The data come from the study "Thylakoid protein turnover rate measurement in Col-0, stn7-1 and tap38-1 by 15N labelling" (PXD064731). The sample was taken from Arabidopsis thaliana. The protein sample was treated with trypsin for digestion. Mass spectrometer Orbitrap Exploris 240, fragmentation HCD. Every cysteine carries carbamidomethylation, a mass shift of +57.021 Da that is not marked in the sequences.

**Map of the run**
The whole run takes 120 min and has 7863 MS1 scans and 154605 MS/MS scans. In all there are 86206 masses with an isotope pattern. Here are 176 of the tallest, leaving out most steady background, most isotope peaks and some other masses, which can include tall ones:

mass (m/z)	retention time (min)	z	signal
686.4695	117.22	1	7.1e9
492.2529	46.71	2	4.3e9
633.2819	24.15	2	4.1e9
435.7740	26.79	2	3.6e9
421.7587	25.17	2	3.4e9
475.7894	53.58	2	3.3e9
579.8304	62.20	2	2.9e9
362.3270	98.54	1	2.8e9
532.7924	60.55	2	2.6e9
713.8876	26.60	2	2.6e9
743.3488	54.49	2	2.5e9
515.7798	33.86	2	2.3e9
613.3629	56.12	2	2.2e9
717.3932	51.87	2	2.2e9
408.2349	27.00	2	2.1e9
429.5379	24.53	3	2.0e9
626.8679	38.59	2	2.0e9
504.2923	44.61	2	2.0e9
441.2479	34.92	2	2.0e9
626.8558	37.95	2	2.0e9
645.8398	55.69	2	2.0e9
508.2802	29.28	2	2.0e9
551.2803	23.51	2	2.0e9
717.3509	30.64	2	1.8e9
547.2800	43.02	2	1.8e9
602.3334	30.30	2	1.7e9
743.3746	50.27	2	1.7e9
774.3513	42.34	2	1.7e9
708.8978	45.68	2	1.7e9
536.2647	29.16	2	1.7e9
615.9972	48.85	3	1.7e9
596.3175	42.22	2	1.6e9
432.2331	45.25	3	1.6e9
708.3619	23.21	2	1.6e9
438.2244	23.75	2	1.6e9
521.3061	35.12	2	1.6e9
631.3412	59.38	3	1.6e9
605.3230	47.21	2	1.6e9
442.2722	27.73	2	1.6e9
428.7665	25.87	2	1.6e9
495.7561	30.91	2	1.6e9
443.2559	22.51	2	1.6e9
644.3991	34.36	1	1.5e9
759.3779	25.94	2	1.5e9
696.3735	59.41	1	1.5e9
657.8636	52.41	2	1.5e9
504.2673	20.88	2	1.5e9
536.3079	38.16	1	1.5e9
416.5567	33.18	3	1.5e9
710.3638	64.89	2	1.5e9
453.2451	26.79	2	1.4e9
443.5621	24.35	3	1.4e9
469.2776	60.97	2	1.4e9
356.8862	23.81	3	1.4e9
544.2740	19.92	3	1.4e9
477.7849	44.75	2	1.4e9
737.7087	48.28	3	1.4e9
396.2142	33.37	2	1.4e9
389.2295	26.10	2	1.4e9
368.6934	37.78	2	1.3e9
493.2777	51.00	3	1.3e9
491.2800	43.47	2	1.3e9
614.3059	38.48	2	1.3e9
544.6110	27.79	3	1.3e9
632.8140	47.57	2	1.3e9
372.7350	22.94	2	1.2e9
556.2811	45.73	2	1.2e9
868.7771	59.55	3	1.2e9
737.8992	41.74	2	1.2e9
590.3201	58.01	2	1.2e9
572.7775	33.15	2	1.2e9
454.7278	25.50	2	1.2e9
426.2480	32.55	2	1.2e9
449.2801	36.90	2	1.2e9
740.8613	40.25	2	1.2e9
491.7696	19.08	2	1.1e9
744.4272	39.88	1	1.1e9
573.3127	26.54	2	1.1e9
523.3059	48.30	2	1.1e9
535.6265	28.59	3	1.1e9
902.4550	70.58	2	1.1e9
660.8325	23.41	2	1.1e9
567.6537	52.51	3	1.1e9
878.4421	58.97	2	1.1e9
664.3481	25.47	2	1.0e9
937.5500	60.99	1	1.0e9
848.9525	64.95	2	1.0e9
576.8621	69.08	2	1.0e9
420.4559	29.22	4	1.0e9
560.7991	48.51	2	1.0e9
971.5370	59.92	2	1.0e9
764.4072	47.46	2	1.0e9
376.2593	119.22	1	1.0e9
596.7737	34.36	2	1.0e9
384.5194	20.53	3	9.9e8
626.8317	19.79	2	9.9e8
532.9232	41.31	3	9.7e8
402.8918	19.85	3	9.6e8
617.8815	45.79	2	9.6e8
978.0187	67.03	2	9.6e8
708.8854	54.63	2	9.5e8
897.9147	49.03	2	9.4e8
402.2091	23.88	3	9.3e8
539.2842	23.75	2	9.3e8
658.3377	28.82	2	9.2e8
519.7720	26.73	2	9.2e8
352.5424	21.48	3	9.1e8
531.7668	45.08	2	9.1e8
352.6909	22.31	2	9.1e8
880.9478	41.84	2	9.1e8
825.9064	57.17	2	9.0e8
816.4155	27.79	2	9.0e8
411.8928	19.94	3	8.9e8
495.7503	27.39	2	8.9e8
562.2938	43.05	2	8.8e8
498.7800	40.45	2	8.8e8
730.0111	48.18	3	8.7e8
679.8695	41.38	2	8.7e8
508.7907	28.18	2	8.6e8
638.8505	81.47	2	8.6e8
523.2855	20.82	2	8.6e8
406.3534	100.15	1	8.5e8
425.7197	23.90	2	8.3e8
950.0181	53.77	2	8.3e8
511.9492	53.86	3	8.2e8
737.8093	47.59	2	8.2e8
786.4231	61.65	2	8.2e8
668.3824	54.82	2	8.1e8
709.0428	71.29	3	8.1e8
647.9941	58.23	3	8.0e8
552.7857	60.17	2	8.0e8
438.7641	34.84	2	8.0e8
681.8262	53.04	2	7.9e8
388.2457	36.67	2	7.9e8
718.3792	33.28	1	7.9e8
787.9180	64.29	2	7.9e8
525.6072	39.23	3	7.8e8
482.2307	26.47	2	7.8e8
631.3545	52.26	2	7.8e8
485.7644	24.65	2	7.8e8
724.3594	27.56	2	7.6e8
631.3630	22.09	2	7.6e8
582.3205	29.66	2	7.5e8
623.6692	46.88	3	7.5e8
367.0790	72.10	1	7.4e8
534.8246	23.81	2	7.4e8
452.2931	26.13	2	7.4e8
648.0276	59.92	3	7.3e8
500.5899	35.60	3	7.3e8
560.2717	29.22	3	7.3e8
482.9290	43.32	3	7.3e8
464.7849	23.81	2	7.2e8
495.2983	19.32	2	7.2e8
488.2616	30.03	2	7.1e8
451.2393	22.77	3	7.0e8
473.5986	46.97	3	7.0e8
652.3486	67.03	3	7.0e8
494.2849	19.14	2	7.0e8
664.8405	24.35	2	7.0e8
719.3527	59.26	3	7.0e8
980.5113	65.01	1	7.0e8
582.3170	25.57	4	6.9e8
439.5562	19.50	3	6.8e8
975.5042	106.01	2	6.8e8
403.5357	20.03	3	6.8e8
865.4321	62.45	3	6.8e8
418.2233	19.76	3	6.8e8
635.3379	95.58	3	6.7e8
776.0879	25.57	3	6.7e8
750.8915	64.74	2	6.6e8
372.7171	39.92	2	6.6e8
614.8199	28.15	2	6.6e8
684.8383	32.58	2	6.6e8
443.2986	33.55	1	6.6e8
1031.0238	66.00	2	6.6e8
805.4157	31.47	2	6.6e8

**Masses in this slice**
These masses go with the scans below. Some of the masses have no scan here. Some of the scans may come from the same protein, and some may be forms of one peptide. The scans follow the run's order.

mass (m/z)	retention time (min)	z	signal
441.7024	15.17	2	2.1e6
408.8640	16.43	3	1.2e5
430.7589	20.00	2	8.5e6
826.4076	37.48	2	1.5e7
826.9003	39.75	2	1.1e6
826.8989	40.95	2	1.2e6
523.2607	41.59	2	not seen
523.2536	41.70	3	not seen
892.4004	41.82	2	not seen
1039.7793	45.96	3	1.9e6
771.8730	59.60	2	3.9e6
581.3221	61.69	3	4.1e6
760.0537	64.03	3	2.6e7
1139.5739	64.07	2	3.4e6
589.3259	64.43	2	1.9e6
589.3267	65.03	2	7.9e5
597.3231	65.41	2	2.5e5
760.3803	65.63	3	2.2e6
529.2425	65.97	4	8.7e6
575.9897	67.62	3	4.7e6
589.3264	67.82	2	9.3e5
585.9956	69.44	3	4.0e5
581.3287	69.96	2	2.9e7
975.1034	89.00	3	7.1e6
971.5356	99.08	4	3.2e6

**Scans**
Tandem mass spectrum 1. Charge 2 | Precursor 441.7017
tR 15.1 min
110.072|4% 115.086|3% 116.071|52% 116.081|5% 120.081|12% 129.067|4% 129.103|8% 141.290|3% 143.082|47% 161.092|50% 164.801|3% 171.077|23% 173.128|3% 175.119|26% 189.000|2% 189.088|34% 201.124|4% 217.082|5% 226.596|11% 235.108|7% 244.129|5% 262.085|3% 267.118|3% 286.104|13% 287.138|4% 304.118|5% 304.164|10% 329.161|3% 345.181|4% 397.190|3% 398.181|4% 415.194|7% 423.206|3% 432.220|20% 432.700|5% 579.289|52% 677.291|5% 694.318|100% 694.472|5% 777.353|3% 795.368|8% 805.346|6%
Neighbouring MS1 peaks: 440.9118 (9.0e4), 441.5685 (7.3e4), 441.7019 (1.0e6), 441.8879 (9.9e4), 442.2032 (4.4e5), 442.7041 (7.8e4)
Matches:
1) STDFQER | very high, 99%
What each peak is:
ion	m/z
y1 +R	175.119
y2 +E	304.164
y3 +Q	432.220
y4 +F	579.289
y5 +D	694.318
y6 +T	795.368
y6^2	398.181
b2 +ST	189.088
b3 +D	304.118
y2-NH3	287.138
y3-NH3	415.194
y5-NH3	677.291
y6-H2O	777.353
b2-H2O	171.077
b3-H2O	286.104
a2	161.092
prec-H2O^2	432.700
int TD	217.082
immonium F	120.081

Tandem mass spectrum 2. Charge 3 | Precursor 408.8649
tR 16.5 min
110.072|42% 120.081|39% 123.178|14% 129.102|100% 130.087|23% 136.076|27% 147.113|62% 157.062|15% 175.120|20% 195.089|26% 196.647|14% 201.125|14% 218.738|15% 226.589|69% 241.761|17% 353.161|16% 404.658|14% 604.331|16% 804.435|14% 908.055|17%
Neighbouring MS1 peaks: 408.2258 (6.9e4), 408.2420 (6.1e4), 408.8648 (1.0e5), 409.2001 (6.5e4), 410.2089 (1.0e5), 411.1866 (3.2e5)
Matches: no confident match

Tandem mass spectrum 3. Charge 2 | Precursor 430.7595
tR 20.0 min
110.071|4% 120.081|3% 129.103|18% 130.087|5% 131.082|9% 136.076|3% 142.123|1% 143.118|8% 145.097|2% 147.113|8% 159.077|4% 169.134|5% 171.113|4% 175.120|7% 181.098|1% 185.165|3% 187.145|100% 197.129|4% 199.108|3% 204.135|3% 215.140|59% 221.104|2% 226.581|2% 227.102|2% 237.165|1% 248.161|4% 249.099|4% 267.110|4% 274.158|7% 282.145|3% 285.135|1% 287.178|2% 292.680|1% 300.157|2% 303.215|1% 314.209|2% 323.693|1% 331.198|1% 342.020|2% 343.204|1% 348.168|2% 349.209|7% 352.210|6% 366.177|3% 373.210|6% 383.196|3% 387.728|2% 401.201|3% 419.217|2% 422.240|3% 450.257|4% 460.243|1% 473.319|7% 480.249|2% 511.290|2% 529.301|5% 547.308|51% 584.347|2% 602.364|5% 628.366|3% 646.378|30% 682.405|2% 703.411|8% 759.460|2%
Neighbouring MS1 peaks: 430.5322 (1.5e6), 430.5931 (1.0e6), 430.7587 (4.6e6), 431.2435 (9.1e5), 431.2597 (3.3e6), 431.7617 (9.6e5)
Matches:
1) TLVPTTTK | very high, 99%
What each peak is:
ion	m/z
y1 +K	147.113
y2 +T	248.161
y3 +T	349.209
y4 +T	450.257
y5 +P	547.308
y5^2	274.158
y6 +V	646.378
y6^2	323.693
y7 +L	759.460
b2 +TL	215.140
b3 +V	314.209
y1-H2O	129.103
y1-NH3	130.087
y3-H2O	331.198
y5-H2O	529.301
y6-H2O	628.366
b2-H2O	197.129
a2	187.145
int PT-CO	171.113
int PT-H2O	181.098
int PT	199.108
int PTT-H2O	282.145
int PTT	300.157
int PTTT	401.201

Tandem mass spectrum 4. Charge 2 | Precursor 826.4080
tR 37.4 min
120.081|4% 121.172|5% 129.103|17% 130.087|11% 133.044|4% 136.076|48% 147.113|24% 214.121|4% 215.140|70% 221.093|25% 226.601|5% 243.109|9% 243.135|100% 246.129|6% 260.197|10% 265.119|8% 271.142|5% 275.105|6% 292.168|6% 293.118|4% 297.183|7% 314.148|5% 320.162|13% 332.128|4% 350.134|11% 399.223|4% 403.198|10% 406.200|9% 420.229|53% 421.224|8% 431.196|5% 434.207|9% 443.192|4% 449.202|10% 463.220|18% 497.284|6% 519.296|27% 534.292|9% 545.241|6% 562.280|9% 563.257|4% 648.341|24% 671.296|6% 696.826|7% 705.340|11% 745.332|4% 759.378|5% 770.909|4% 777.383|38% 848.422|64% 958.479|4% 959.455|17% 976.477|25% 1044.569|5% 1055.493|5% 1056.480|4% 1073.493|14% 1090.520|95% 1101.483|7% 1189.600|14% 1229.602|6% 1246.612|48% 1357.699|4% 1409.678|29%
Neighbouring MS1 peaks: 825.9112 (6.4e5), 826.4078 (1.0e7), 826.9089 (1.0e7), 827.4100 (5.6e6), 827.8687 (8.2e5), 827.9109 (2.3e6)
Matches:
1) IEYGVNQAEEVCIK | very high, 99%
What each peak is:
ion	m/z
y1 +K	147.113
y2 +I	260.197
y3 +C	420.229
y4 +V	519.296
y5 +E	648.341
y6 +E	777.383
y7 +A	848.422
y8 +Q	976.477
y9 +N	1090.520
y10 +V	1189.600
y11 +G	1246.612
y12 +Y	1409.678
y12^2	705.340
b2 +IE	243.135
b3 +Y	406.200
b4 +G	463.220
b5 +V	562.280
y1-H2O	129.103
y1-NH3	130.087
y3-NH3	403.198
y6-H2O	759.378
y8-H2O	958.479
y8-NH3	959.455
y9-NH3	1073.493
y12-NH3^2	696.826
a2	215.140
a5	534.292
int VN	214.121
int YG	221.093
int NQ	243.109
int GVN	271.142
int NQA	314.148
int YGV	320.162
int EYG	350.134
int YGVN	434.207
int NQAE	443.192
int EYGV	449.202
immonium C(cam)	133.044
immonium Y	136.076

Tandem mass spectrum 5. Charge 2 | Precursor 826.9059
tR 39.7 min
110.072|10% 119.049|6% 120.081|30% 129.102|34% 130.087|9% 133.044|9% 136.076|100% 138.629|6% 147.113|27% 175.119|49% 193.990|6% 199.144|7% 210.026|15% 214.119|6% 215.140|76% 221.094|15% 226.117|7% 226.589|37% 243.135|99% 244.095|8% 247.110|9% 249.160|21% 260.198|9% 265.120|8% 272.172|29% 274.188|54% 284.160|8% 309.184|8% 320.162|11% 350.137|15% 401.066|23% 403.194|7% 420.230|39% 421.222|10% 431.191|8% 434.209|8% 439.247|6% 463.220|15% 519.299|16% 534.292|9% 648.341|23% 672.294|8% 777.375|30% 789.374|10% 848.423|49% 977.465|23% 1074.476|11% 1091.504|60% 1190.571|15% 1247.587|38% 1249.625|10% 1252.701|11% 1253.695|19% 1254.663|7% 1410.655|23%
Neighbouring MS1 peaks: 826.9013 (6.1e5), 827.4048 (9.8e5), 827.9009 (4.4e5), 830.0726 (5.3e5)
Against scan 4, this peptide measures about 1.00 Da heavier. Shared peaks include that scan's b4, y1, y2, y3, y4, y5, y6 and y7. Shifted by that mass: that scan's y8 to 977.465, y9 to 1091.504, y10 to 1190.571, y11 to 1247.587, y12 to 1410.655.
Matches:
1) IEYGVNQ(deam)AEEVCIK | very high, 98%
What each peak is:
ion	m/z
y1 +K	147.113
y2 +I	260.198
y3 +C	420.230
y4 +V	519.299
y5 +E	648.341
y6 +E	777.375
y7 +A	848.423
y8 +Q(deam)	977.465
y9 +N	1091.504
y10 +V	1190.571
y11 +G	1247.587
y12 +Y	1410.655
b2 +IE	243.135
b4 +YG	463.220
y1-H2O	129.102
y1-NH3	130.087
y9-NH3	1074.476
a2	215.140
int VN	214.119
int YG	221.094
int NQ(deam)	244.095
int YGV	320.162
int EYG	350.137
immonium C(cam)	133.044
immonium Y	136.076

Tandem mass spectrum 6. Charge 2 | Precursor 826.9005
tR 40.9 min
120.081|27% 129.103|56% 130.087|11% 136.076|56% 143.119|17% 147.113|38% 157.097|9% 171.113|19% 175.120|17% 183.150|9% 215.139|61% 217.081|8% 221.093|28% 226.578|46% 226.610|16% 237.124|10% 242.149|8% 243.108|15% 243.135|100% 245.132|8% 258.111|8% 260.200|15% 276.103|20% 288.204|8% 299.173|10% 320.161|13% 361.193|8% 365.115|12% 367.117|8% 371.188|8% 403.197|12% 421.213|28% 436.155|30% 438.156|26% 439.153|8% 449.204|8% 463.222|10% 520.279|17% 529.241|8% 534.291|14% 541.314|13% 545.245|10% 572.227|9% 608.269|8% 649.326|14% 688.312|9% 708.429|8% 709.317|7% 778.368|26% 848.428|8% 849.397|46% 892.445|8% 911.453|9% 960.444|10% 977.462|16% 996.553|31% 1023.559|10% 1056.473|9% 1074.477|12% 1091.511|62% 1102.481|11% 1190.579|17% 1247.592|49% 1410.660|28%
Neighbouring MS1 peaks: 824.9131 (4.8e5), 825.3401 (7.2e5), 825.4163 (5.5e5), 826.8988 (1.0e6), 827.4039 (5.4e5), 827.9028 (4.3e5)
Matches: unknown

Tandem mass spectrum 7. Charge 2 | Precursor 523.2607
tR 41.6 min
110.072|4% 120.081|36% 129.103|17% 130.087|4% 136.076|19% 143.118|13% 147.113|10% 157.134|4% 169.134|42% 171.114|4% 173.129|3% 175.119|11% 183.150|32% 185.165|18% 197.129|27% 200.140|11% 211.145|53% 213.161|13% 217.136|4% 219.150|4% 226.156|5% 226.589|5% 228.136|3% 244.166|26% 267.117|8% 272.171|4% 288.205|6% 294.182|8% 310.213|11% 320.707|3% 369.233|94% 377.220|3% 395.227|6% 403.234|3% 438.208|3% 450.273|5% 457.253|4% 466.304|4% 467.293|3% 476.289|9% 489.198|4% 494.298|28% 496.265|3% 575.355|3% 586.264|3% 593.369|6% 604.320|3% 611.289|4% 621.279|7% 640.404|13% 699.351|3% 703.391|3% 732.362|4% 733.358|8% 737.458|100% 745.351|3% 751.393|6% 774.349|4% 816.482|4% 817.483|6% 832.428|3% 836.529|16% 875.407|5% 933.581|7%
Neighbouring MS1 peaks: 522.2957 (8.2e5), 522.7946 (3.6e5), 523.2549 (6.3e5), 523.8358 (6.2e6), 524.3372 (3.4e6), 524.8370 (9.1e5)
Matches:
1) GITYDSHPR | low, 45%
What each peak is:
ion	m/z
y1 +R	175.119
y2 +P	272.171
y4 +SH	496.265
y5 +D	611.289
y7 +TY	875.407
y7^2	438.208
b2 +GI	171.114
b7	774.349
a2	143.118
a3	244.166
immonium H	110.072
immonium Y	136.076

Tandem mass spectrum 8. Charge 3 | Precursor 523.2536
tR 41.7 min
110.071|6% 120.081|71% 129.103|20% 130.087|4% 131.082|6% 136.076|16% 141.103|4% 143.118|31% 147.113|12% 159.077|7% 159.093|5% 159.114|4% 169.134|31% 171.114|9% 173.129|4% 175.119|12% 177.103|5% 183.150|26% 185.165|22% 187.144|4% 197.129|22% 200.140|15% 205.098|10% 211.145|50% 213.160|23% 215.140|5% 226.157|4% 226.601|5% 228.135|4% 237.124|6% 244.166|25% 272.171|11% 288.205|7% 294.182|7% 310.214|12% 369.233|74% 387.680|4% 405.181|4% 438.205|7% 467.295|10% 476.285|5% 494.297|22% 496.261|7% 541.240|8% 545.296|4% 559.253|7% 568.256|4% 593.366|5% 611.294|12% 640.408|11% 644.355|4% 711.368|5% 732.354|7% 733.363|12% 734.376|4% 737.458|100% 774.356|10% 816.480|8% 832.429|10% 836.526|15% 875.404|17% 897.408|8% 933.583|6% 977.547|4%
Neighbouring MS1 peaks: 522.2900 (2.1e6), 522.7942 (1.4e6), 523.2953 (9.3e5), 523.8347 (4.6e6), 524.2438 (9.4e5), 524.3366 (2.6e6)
Matches:
1) YDMLGITYDSHPR | moderate, 75%
What each peak is:
ion	m/z
y1 +R	175.119
y2 +P	272.171
y4 +SH	496.261
y5 +D	611.294
y6 +Y	774.356
y6^2	387.680
y7 +T	875.404
y7^2	438.205
immonium H	110.071
immonium Y	136.076

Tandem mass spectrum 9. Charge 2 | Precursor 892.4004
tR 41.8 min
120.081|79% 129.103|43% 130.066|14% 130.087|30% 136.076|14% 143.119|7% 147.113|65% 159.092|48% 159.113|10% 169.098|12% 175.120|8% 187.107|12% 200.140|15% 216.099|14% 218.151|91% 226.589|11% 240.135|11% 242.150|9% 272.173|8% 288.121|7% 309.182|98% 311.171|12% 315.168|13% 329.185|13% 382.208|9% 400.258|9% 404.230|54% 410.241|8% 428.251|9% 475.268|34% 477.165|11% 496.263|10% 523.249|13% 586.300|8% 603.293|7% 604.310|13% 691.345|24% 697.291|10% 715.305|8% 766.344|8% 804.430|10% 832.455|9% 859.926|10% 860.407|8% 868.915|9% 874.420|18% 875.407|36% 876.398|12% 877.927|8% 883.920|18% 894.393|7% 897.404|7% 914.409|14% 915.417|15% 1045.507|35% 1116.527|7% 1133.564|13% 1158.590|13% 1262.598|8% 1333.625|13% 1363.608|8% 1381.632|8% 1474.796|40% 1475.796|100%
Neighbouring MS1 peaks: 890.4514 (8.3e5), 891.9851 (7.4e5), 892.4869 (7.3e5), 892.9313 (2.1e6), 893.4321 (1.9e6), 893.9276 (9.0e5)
Matches:
1) ESYDMLGITYDSHPR | high, 90%
What each peak is:
ion	m/z
y1 +R	175.120
y2 +P	272.173
y4 +SH	496.263
y7 +TYD	875.407
y9 +GI	1045.507
y9^2	523.249
y10 +L	1158.590
b4-H2O	477.165
immonium Y	136.076

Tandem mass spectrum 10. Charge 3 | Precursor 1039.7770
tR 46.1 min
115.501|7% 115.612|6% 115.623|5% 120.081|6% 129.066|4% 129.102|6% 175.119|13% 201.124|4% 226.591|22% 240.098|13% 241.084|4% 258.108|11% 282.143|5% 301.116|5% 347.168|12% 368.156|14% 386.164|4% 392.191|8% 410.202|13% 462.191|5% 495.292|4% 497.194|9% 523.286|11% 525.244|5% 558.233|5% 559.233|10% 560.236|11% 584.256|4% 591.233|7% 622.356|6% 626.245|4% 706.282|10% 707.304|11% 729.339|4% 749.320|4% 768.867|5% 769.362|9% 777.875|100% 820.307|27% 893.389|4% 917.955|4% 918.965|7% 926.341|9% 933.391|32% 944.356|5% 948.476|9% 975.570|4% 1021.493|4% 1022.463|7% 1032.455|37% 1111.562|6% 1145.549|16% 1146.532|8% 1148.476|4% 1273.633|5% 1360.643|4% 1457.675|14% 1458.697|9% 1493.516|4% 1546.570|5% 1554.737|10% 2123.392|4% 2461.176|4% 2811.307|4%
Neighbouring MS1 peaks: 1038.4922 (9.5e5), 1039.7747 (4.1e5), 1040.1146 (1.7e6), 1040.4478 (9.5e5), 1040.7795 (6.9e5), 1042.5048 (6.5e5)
Matches:
1) EQQEEGNEGFDGENPPSQIVINDEDGDR | very high, 99%
What each peak is:
ion	m/z
y1 +R	175.119
y3 +GD	347.168
y4 +D	462.191
y5 +E	591.233
y7 +ND	820.307
y8 +I	933.391
y9 +V	1032.455
y10 +I	1145.549
y12 +SQ	1360.643
y13 +P	1457.675
y13^2	729.339
y14 +P	1554.737
y14^2	777.875
b2 +EQ	258.108
b3 +Q	386.164
b8	944.356
y14-H2O^2	768.867
y14-NH3^2	769.362
b2-H2O	240.098
b2-NH3	241.084
b3-H2O	368.156
b4-H2O	497.194
b5-H2O	626.245
b8-H2O	926.341
b14-NH3	1546.570
int PPS	282.143
int EGN	301.116
int PPSQ	410.202
int PPSQI	523.286
int PPSQIV	622.356
immonium F	120.081

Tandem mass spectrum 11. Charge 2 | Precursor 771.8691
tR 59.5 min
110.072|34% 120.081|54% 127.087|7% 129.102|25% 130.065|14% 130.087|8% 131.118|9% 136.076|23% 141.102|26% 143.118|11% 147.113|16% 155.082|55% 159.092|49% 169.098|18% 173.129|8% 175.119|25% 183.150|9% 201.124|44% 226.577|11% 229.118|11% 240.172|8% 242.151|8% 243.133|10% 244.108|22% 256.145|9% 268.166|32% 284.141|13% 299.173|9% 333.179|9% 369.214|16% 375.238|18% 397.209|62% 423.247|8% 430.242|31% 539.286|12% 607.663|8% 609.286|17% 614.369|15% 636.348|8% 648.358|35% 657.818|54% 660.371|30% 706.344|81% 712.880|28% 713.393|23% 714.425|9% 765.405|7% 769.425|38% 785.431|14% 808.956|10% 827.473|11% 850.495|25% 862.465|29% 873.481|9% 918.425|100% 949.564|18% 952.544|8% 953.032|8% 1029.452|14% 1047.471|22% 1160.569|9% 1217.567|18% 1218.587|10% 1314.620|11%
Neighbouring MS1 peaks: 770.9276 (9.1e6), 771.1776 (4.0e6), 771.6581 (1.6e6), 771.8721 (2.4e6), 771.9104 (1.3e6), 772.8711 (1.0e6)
Matches:
1) DLPGLEPDPFEGEK | very high, 99%
What each peak is:
ion	m/z
y1 +K	147.113
y3 +GE	333.179
y5 +FE	609.286
y6 +P	706.344
y8 +PD	918.425
y9 +E	1047.471
y10 +L	1160.569
y11 +G	1217.567
y12 +P	1314.620
y12^2	657.818
b2 +DL	229.118
y1-H2O	129.102
y1-NH3	130.087
y9-H2O	1029.452
a2	201.124
int LPG	268.166
int PGLE	397.209
immonium F	120.081

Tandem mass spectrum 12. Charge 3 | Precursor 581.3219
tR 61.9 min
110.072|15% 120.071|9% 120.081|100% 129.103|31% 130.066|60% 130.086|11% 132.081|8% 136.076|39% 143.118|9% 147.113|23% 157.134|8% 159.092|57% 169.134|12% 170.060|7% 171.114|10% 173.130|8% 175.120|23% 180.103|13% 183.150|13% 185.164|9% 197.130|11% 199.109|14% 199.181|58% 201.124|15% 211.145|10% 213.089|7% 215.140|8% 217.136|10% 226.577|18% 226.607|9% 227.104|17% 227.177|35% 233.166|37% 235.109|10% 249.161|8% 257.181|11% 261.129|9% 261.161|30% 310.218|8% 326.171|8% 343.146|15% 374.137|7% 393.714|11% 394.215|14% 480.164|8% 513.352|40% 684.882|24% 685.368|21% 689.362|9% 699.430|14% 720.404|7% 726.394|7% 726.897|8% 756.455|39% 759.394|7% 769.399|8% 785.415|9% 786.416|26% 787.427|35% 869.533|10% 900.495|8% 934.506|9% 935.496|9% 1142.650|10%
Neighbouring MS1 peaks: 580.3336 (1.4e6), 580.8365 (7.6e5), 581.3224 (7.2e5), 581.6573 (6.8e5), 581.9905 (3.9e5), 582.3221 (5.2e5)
Matches:
1) ILM(ox)PESWIGWPLRK | very high, 99%
What each peak is:
ion	m/z
y1 +K	147.113
y4 +PLR	513.352
y4^2	257.181
y5 +W	699.430
y6 +G	756.455
y7 +I	869.533
y9 +SW	1142.650
y11^2 +PE	684.882
b2 +IL	227.177
y1-H2O	129.103
y1-NH3	130.086
a2	199.181
int M(ox)PE	374.137
immonium W	159.092

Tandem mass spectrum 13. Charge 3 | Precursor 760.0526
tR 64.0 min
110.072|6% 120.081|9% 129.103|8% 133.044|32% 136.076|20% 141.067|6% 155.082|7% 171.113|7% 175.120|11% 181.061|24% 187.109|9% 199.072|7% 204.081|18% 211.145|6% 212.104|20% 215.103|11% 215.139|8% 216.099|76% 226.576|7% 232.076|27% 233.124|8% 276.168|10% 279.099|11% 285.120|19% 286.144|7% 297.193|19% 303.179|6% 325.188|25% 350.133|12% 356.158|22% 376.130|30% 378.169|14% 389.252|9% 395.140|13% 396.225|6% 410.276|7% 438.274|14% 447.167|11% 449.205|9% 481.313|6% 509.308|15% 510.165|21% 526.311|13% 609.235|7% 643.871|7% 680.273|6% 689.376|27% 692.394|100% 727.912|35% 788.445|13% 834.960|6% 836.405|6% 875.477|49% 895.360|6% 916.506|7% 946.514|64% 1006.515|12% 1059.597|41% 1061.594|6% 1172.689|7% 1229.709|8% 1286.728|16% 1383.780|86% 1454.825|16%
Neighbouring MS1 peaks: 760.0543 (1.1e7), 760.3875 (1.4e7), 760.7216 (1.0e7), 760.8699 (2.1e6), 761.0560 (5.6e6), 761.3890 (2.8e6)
Matches:
1) SQCAYDVAPGGLLASVYHLTR | very high, 99%
What each peak is:
ion	m/z
y1 +R	175.120
y2 +T	276.168
y3 +L	389.252
y4 +H	526.311
y5 +Y	689.376
y6 +V	788.445
y7 +S	875.477
y8 +A	946.514
y9 +L	1059.597
y10 +L	1172.689
y11 +G	1229.709
y12 +G	1286.728
y12^2	643.871
y13 +P	1383.780
y13^2	692.394
y14 +A	1454.825
y14^2	727.912
y16^2 +DV	834.960
b2 +SQ	216.099
b3 +C	376.130
b4 +A	447.167
b8	895.360
b2-NH3	199.072
int PG	155.082
int VA	171.113
int SV	187.109
int CA-CO	204.081
int PGG	212.104
int DV	215.103
int LT	215.139
int CA	232.076
int YD	279.099
int VAPG	325.188
int AYD	350.133
int YDV	378.169
int CAY	395.140
int PGGLL	438.274
int AYDV	449.205
int PGGLLA	509.308
int CAYD	510.165
immonium H	110.072
immonium C(cam)	133.044
immonium Y	136.076

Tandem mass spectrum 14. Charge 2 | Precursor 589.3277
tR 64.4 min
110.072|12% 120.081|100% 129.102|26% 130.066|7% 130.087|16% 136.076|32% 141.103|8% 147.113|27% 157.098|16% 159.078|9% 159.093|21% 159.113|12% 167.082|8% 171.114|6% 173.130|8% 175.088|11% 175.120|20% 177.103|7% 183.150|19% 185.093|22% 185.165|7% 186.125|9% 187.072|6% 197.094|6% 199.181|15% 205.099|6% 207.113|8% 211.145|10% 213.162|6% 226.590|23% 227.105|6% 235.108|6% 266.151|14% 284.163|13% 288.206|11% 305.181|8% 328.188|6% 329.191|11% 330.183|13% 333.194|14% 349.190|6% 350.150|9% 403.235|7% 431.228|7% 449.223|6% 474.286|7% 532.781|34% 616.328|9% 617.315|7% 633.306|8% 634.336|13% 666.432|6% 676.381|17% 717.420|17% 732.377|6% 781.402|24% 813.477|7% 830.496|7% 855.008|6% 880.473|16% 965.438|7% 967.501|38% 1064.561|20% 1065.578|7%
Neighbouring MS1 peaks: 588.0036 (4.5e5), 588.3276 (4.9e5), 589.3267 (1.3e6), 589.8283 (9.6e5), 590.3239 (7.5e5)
Matches:
1) IPSVFW(ox)VWK | low, 50%
2) IPSVFWVW(ox)K | very low, 20%
The doubt is over which residue is modified.
What each peak is for the leading candidate:
ion	m/z
y1 +K	147.113
y2 +W	333.194
y4 +W(ox)V	634.336
y5 +F	781.402
y6 +V	880.473
y7 +S	967.501
y8 +P	1064.561
y8^2	532.781
b2 +IP	211.145
y1-H2O	129.102
y1-NH3	130.087
y4-H2O	616.328
y4-NH3	617.315
a2	183.150
int PS-CO	157.098
int PS-H2O	167.082
int PS	185.093
int PSV-H2O	266.151
int PSV	284.163
int FW(ox)	350.150
int PSVF	431.228
int VFW(ox)	449.223
int PSVFW(ox)	633.306
int PSVFW(ox)V	732.377
immonium F	120.081
immonium W	159.093

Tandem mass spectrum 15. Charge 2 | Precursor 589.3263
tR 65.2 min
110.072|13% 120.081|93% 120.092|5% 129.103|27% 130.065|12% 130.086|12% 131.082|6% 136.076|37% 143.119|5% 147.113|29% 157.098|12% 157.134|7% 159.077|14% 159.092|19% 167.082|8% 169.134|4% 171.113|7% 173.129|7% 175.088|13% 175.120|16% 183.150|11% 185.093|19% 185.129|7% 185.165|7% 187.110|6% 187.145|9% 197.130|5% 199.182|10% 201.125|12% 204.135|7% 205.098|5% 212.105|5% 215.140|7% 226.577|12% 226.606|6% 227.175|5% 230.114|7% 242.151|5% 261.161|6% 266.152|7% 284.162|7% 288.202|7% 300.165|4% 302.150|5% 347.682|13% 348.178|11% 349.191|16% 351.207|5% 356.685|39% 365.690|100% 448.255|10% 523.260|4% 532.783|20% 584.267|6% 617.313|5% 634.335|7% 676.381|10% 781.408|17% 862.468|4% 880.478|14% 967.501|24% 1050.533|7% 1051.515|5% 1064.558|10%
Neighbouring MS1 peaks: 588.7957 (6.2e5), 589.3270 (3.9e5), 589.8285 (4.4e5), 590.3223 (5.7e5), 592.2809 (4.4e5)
Matches:
1) IPSVFWVW(ox)K | high, 90%
What each peak is:
ion	m/z
y1 +K	147.113
y2 +W(ox)	349.191
y3 +V	448.255
y4 +W	634.335
y5 +F	781.408
y6 +V	880.478
y7 +S	967.501
y8 +P	1064.558
y8^2	532.783
y1-H2O	129.103
y1-NH3	130.086
y4-NH3	617.313
a2	183.150
int PSV-H2O	266.152
int PSV	284.162
immonium F	120.081
immonium W	159.092

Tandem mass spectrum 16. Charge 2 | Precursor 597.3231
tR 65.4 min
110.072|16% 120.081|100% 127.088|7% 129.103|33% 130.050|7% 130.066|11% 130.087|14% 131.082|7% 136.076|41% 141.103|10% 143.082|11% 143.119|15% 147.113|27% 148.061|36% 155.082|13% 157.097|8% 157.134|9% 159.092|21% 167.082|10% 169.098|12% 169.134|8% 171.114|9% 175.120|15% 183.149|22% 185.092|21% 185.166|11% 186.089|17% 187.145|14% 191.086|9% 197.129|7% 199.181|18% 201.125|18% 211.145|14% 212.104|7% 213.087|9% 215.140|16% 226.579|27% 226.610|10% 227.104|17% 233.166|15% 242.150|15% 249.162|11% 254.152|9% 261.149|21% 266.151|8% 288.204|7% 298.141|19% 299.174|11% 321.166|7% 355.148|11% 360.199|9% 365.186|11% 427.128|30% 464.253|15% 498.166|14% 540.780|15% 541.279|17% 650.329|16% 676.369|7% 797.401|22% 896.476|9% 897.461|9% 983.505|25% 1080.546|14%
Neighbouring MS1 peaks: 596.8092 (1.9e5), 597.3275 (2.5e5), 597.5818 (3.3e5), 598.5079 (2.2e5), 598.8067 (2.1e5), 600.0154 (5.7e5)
Compared with scan 15, the neutral mass is about 15.99 Da heavier. The peaks in common include that scan's y1. Shifted by that mass: scan 15's y2 to 365.186, y3 to 464.253, y4 to 650.329, y5 to 797.401, y6 to 896.476.
Matches:
1) IPSVFWVW(diox)K | high, 90%
What each peak is:
ion	m/z
y1 +K	147.113
y2 +W(diox)	365.186
y3 +V	464.253
y4 +W	650.329
y5 +F	797.401
y6 +V	896.476
y7 +S	983.505
y8 +P	1080.546
y8^2	540.780
b2 +IP	211.145
y1-H2O	129.103
y1-NH3	130.087
a2	183.149
immonium F	120.081
immonium W	159.092
y8^2 M+1	541.279

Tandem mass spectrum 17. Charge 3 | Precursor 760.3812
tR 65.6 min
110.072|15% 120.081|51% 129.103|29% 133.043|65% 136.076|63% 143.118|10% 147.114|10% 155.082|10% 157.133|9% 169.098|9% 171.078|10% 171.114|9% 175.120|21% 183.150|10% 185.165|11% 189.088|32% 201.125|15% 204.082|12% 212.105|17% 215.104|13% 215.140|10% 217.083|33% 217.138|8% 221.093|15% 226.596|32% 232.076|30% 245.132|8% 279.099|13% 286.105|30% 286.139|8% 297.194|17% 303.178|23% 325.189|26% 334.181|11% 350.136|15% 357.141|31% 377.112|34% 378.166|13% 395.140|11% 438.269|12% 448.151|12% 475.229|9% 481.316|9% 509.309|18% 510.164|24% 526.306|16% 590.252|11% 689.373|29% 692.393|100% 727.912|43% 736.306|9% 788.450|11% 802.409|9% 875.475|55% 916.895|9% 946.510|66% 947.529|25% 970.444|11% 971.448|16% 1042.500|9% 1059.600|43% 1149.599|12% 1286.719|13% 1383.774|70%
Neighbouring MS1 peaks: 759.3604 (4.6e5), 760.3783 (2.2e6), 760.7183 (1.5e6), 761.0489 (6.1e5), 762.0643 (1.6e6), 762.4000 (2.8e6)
Against scan 13, the neutral mass is about 0.99 Da heavier. The peaks in common include that scan's y6, y7, y8, y9, y12, y13, y13^2 and y14^2. Moved by the same mass: scan 13's b2 to 217.083, b3 to 377.112, b4 to 448.151.
Matches:
1) SQ(deam)CAYDVAPGGLLASVYHLTR | very high, 98%
What each peak is:
ion	m/z
y1 +R	175.120
y4 +HLT	526.306
y5 +Y	689.373
y6 +V	788.450
y7 +S	875.475
y8 +A	946.510
y9 +L	1059.600
y12 +GGL	1286.719
y13 +P	1383.774
y13^2	692.393
y14^2 +A	727.912
b2 +SQ(deam)	217.083
b3 +C	377.112
b4 +A	448.151
a2	189.088
int VA-CO	143.118
int PG	155.082
int AP	169.098
int VA	171.114
int CA-CO	204.082
int PGG	212.105
int DV	215.104
int LT	215.140
int CA	232.076
int YD	279.099
int DVA	286.139
int VAPG	325.189
int AYD	350.136
int YDV	378.166
int CAY	395.140
int PGGLL	438.269
int PGGLLA	509.309
int CAYD	510.164
immonium H	110.072
immonium C(cam)	133.043
immonium Y	136.076

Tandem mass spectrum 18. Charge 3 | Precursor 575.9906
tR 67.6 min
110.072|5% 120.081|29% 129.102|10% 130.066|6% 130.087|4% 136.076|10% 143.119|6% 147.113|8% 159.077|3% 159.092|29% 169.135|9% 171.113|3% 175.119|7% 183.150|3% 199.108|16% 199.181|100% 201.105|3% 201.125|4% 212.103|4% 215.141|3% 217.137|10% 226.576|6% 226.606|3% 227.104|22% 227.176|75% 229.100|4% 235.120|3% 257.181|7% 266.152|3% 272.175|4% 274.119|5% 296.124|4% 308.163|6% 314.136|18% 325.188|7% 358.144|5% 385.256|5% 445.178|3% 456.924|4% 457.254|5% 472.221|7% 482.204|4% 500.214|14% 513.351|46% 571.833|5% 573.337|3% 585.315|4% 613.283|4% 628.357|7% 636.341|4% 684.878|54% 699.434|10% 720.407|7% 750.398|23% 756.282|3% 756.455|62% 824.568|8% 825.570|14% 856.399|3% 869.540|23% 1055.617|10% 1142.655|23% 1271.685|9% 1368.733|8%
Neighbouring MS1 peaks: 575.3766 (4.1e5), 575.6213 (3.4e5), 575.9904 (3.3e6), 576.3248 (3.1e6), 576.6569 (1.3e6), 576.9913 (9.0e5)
Compared with scan 12, this peptide measures about 15.99 Da lighter. The peaks in common include that scan's y1, y4, y4^2, y5, y6, y7, y9 and y11^2.
Matches:
1) ILMPESWIGWPLRK | very high, 99%
What each peak is:
ion	m/z
y1 +K	147.113
y4 +PLR	513.351
y4^2	257.181
y5 +W	699.434
y6 +G	756.455
y7 +I	869.540
y8 +W	1055.617
y9 +S	1142.655
y9^2	571.833
y10 +E	1271.685
y11 +P	1368.733
y11^2	684.878
y11^3	456.924
y12^2 +M	750.398
b2 +IL	227.176
y1-H2O	129.102
y1-NH3	130.087
a2	199.181
int IG-CO	143.119
int IG	171.113
int PE-CO	199.108
int MP-CO	201.105
int PE	227.104
int MP	229.100
int SW	274.119
int PES-H2O	296.124
int PES	314.136
int MPE	358.144
int MPES	445.178
int PESW	500.214
immonium W	159.092
y11^3 M+1	457.254

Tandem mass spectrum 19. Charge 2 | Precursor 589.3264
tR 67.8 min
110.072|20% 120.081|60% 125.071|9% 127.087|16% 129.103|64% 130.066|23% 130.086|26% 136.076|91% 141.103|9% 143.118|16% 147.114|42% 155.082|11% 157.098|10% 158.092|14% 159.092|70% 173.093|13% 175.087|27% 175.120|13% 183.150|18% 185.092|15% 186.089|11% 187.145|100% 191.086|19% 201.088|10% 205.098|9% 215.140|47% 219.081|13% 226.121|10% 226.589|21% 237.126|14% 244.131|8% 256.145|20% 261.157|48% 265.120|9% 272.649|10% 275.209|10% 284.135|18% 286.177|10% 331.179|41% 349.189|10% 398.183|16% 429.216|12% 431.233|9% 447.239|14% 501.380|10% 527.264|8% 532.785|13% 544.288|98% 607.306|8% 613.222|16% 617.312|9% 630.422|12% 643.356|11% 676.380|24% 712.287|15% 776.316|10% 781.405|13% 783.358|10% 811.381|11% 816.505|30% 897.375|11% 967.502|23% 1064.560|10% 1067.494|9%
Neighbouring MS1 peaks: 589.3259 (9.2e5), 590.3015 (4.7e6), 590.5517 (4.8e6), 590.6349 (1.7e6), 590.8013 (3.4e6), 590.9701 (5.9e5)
The same precursor as scan 15, but 3 min later. The peaks in common include that scan's y1, y2, y5, y7, y8 and y8^2.
Matches:
1) IPSVFWVW(ox)K | moderate, 75%
What each peak is:
ion	m/z
y1 +K	147.114
y2 +W(ox)	349.189
y5 +FWV	781.405
y7 +SV	967.502
y8 +P	1064.560
y8^2	532.785
y1-H2O	129.103
y1-NH3	130.086
y2-H2O	331.179
y3-NH3	431.233
y4-NH3	617.312
a2	183.150
immonium F	120.081
immonium W	159.092

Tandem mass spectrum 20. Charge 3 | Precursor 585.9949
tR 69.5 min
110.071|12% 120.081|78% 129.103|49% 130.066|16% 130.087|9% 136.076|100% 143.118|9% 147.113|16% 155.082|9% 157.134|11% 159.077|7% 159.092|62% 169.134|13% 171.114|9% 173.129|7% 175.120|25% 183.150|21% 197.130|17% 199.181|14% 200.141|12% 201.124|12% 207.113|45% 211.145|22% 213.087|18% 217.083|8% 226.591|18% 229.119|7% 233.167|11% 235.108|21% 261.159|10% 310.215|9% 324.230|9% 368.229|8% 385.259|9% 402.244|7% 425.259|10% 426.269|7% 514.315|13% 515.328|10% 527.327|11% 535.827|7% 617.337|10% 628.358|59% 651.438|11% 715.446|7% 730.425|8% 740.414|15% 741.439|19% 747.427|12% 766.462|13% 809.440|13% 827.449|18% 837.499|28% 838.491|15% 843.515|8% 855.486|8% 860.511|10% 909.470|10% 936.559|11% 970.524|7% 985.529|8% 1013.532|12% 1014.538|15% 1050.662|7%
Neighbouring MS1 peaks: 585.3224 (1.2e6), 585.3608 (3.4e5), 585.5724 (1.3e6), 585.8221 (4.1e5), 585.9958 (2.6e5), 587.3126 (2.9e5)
Matches:
1) RILMPESWIGWPLR picked at isotope +2 | very high, 99%
What each peak is:
ion	m/z
y1 +R	175.120
y3 +PL	385.259
y5 +GW	628.358
y6 +I	741.439
y8 +SW	1014.538
b4	514.315
b6 +PE	740.414
b7 +S	827.449
b8 +W	1013.532
y3-NH3	368.229
b7-H2O	809.440
a8	985.529
immonium W	159.092

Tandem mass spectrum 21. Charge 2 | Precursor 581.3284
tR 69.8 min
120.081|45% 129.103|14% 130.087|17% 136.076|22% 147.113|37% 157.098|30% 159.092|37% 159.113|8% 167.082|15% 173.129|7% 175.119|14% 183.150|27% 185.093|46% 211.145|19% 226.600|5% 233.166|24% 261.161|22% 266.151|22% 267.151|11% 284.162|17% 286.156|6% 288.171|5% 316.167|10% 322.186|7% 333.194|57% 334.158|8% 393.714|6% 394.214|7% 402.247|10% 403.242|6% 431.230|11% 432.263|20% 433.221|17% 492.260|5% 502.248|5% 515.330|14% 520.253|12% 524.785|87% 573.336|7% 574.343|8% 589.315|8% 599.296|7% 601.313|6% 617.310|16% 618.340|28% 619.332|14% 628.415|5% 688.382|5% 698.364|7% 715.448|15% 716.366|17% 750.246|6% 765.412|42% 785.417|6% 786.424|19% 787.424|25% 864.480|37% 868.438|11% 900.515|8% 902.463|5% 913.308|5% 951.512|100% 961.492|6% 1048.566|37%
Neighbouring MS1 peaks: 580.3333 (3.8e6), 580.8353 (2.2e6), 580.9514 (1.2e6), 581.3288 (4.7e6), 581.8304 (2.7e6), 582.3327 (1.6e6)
Compared with scan 15, this peptide measures about 16.00 Da lighter. The peaks in common include scan 15's y1. Shifted by that mass: scan 15's y2 to 333.194, y3 to 432.263, y4 to 618.340, y5 to 765.412, y6 to 864.480.
Matches:
1) IPSVFWVWK | very high, 99%
What each peak is:
ion	m/z
y1 +K	147.113
y2 +W	333.194
y3 +V	432.263
y4 +W	618.340
y5 +F	765.412
y6 +V	864.480
y7 +S	951.512
y8 +P	1048.566
y8^2	524.785
b2 +IP	211.145
y1-H2O	129.103
y1-NH3	130.087
y2-NH3	316.167
y4-NH3	601.313
a2	183.150
int PS-CO	157.098
int PS-H2O	167.082
int PS	185.093
int PSV-H2O	266.151
int PSV	284.162
int WV	286.156
int FW	334.158
int PSVF	431.230
int PSVFW	617.310
immonium F	120.081
immonium W	159.092

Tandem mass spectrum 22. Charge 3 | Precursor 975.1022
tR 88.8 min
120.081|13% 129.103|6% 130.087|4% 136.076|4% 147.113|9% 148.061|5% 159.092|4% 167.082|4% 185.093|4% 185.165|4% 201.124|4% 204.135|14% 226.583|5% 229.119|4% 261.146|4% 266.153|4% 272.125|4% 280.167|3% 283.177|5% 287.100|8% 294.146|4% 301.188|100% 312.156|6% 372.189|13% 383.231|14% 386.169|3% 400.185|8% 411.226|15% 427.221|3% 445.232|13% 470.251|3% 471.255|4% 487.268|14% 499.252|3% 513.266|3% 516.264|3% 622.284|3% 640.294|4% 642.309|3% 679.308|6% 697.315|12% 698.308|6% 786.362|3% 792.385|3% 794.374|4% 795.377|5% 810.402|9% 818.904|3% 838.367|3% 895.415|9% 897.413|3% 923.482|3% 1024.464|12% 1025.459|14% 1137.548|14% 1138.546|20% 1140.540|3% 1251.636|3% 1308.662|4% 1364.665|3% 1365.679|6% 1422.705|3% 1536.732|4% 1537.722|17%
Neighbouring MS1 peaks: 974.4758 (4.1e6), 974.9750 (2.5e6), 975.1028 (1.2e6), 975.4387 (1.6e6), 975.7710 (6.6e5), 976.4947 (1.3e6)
Matches:
1) DLLDEAESSNSEDVFESNPTEVAPSLE | low, 60%
What each peak is:
ion	m/z
y1 +E	148.061
y2 +L	261.146
y4 +PS	445.232
y5 +A	516.264
b2 +DL	229.119
b7	786.362
y4-H2O	427.221
a2	201.124
immonium F	120.081

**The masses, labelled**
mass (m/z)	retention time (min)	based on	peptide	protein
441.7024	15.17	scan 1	STDFQER	ndhJ
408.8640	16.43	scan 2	unassigned	-
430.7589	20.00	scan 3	TLVPTTTK	At1g73885 (Q8L713)
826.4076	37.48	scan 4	IEYGVNQAEEVCIK	ndhJ
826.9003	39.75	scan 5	IEYGVNQ(deam)AEEVCIK	ndhJ
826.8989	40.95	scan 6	unassigned	-
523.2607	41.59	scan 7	GITYDSHPR (only a guess)	ndhJ, if the peptide is right
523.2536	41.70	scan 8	YDMLGITYDSHPR (uncertain)	ndhJ, if the peptide is right
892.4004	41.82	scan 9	ESYDMLGITYDSHPR	ndhJ
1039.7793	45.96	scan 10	EQQEEGNEGFDGENPPSQIVINDEDGDR	At1g73885 (Q8L713)
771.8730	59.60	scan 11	DLPGLEPDPFEGEK	At1g73885 (Q8L713)
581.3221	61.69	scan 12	ILM(ox)PESWIGWPLRK	ndhJ
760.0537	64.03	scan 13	SQCAYDVAPGGLLASVYHLTR	ndhJ
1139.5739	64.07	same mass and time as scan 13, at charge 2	SQCAYDVAPGGLLASVYHLTR	ndhJ
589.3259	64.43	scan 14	IPSVFW(ox)VWK (uncertain)	ndhJ, if the peptide is right
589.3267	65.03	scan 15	IPSVFWVW(ox)K	ndhJ
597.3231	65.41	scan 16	IPSVFWVW(diox)K	ndhJ
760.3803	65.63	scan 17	SQ(deam)CAYDVAPGGLLASVYHLTR	ndhJ
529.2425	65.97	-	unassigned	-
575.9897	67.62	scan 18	ILMPESWIGWPLRK	ndhJ
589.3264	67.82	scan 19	IPSVFWVW(ox)K (uncertain)	ndhJ, if the peptide is right
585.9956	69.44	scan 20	RILMPESWIGWPLR picked at isotope +2	ndhJ
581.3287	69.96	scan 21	IPSVFWVWK	ndhJ
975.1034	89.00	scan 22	DLLDEAESSNSEDVFESNPTEVAPSLE (uncertain)	At1g73885 (Q8L713), if the peptide is right
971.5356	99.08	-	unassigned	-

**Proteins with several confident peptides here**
- Scans 1, 4, 5, 9, 12, 13, 15, 16, 17, 18, 20 and 21: 7 peptides of NAD(P)H-quinone oxidoreductase subunit J, chloroplastic (ndhJ, P56754). These scans cover residues 53-87, 97-127 and 130-144 of its 158 residues. Scans 7, 8, 14 and 19 may belong here too.
- Scans 3, 10 and 11: 3 peptides of At1g73885 (Q8L713). These scans cover residues 66-101 and 122-135 of its 212 residues. Scan 22 may belong here too.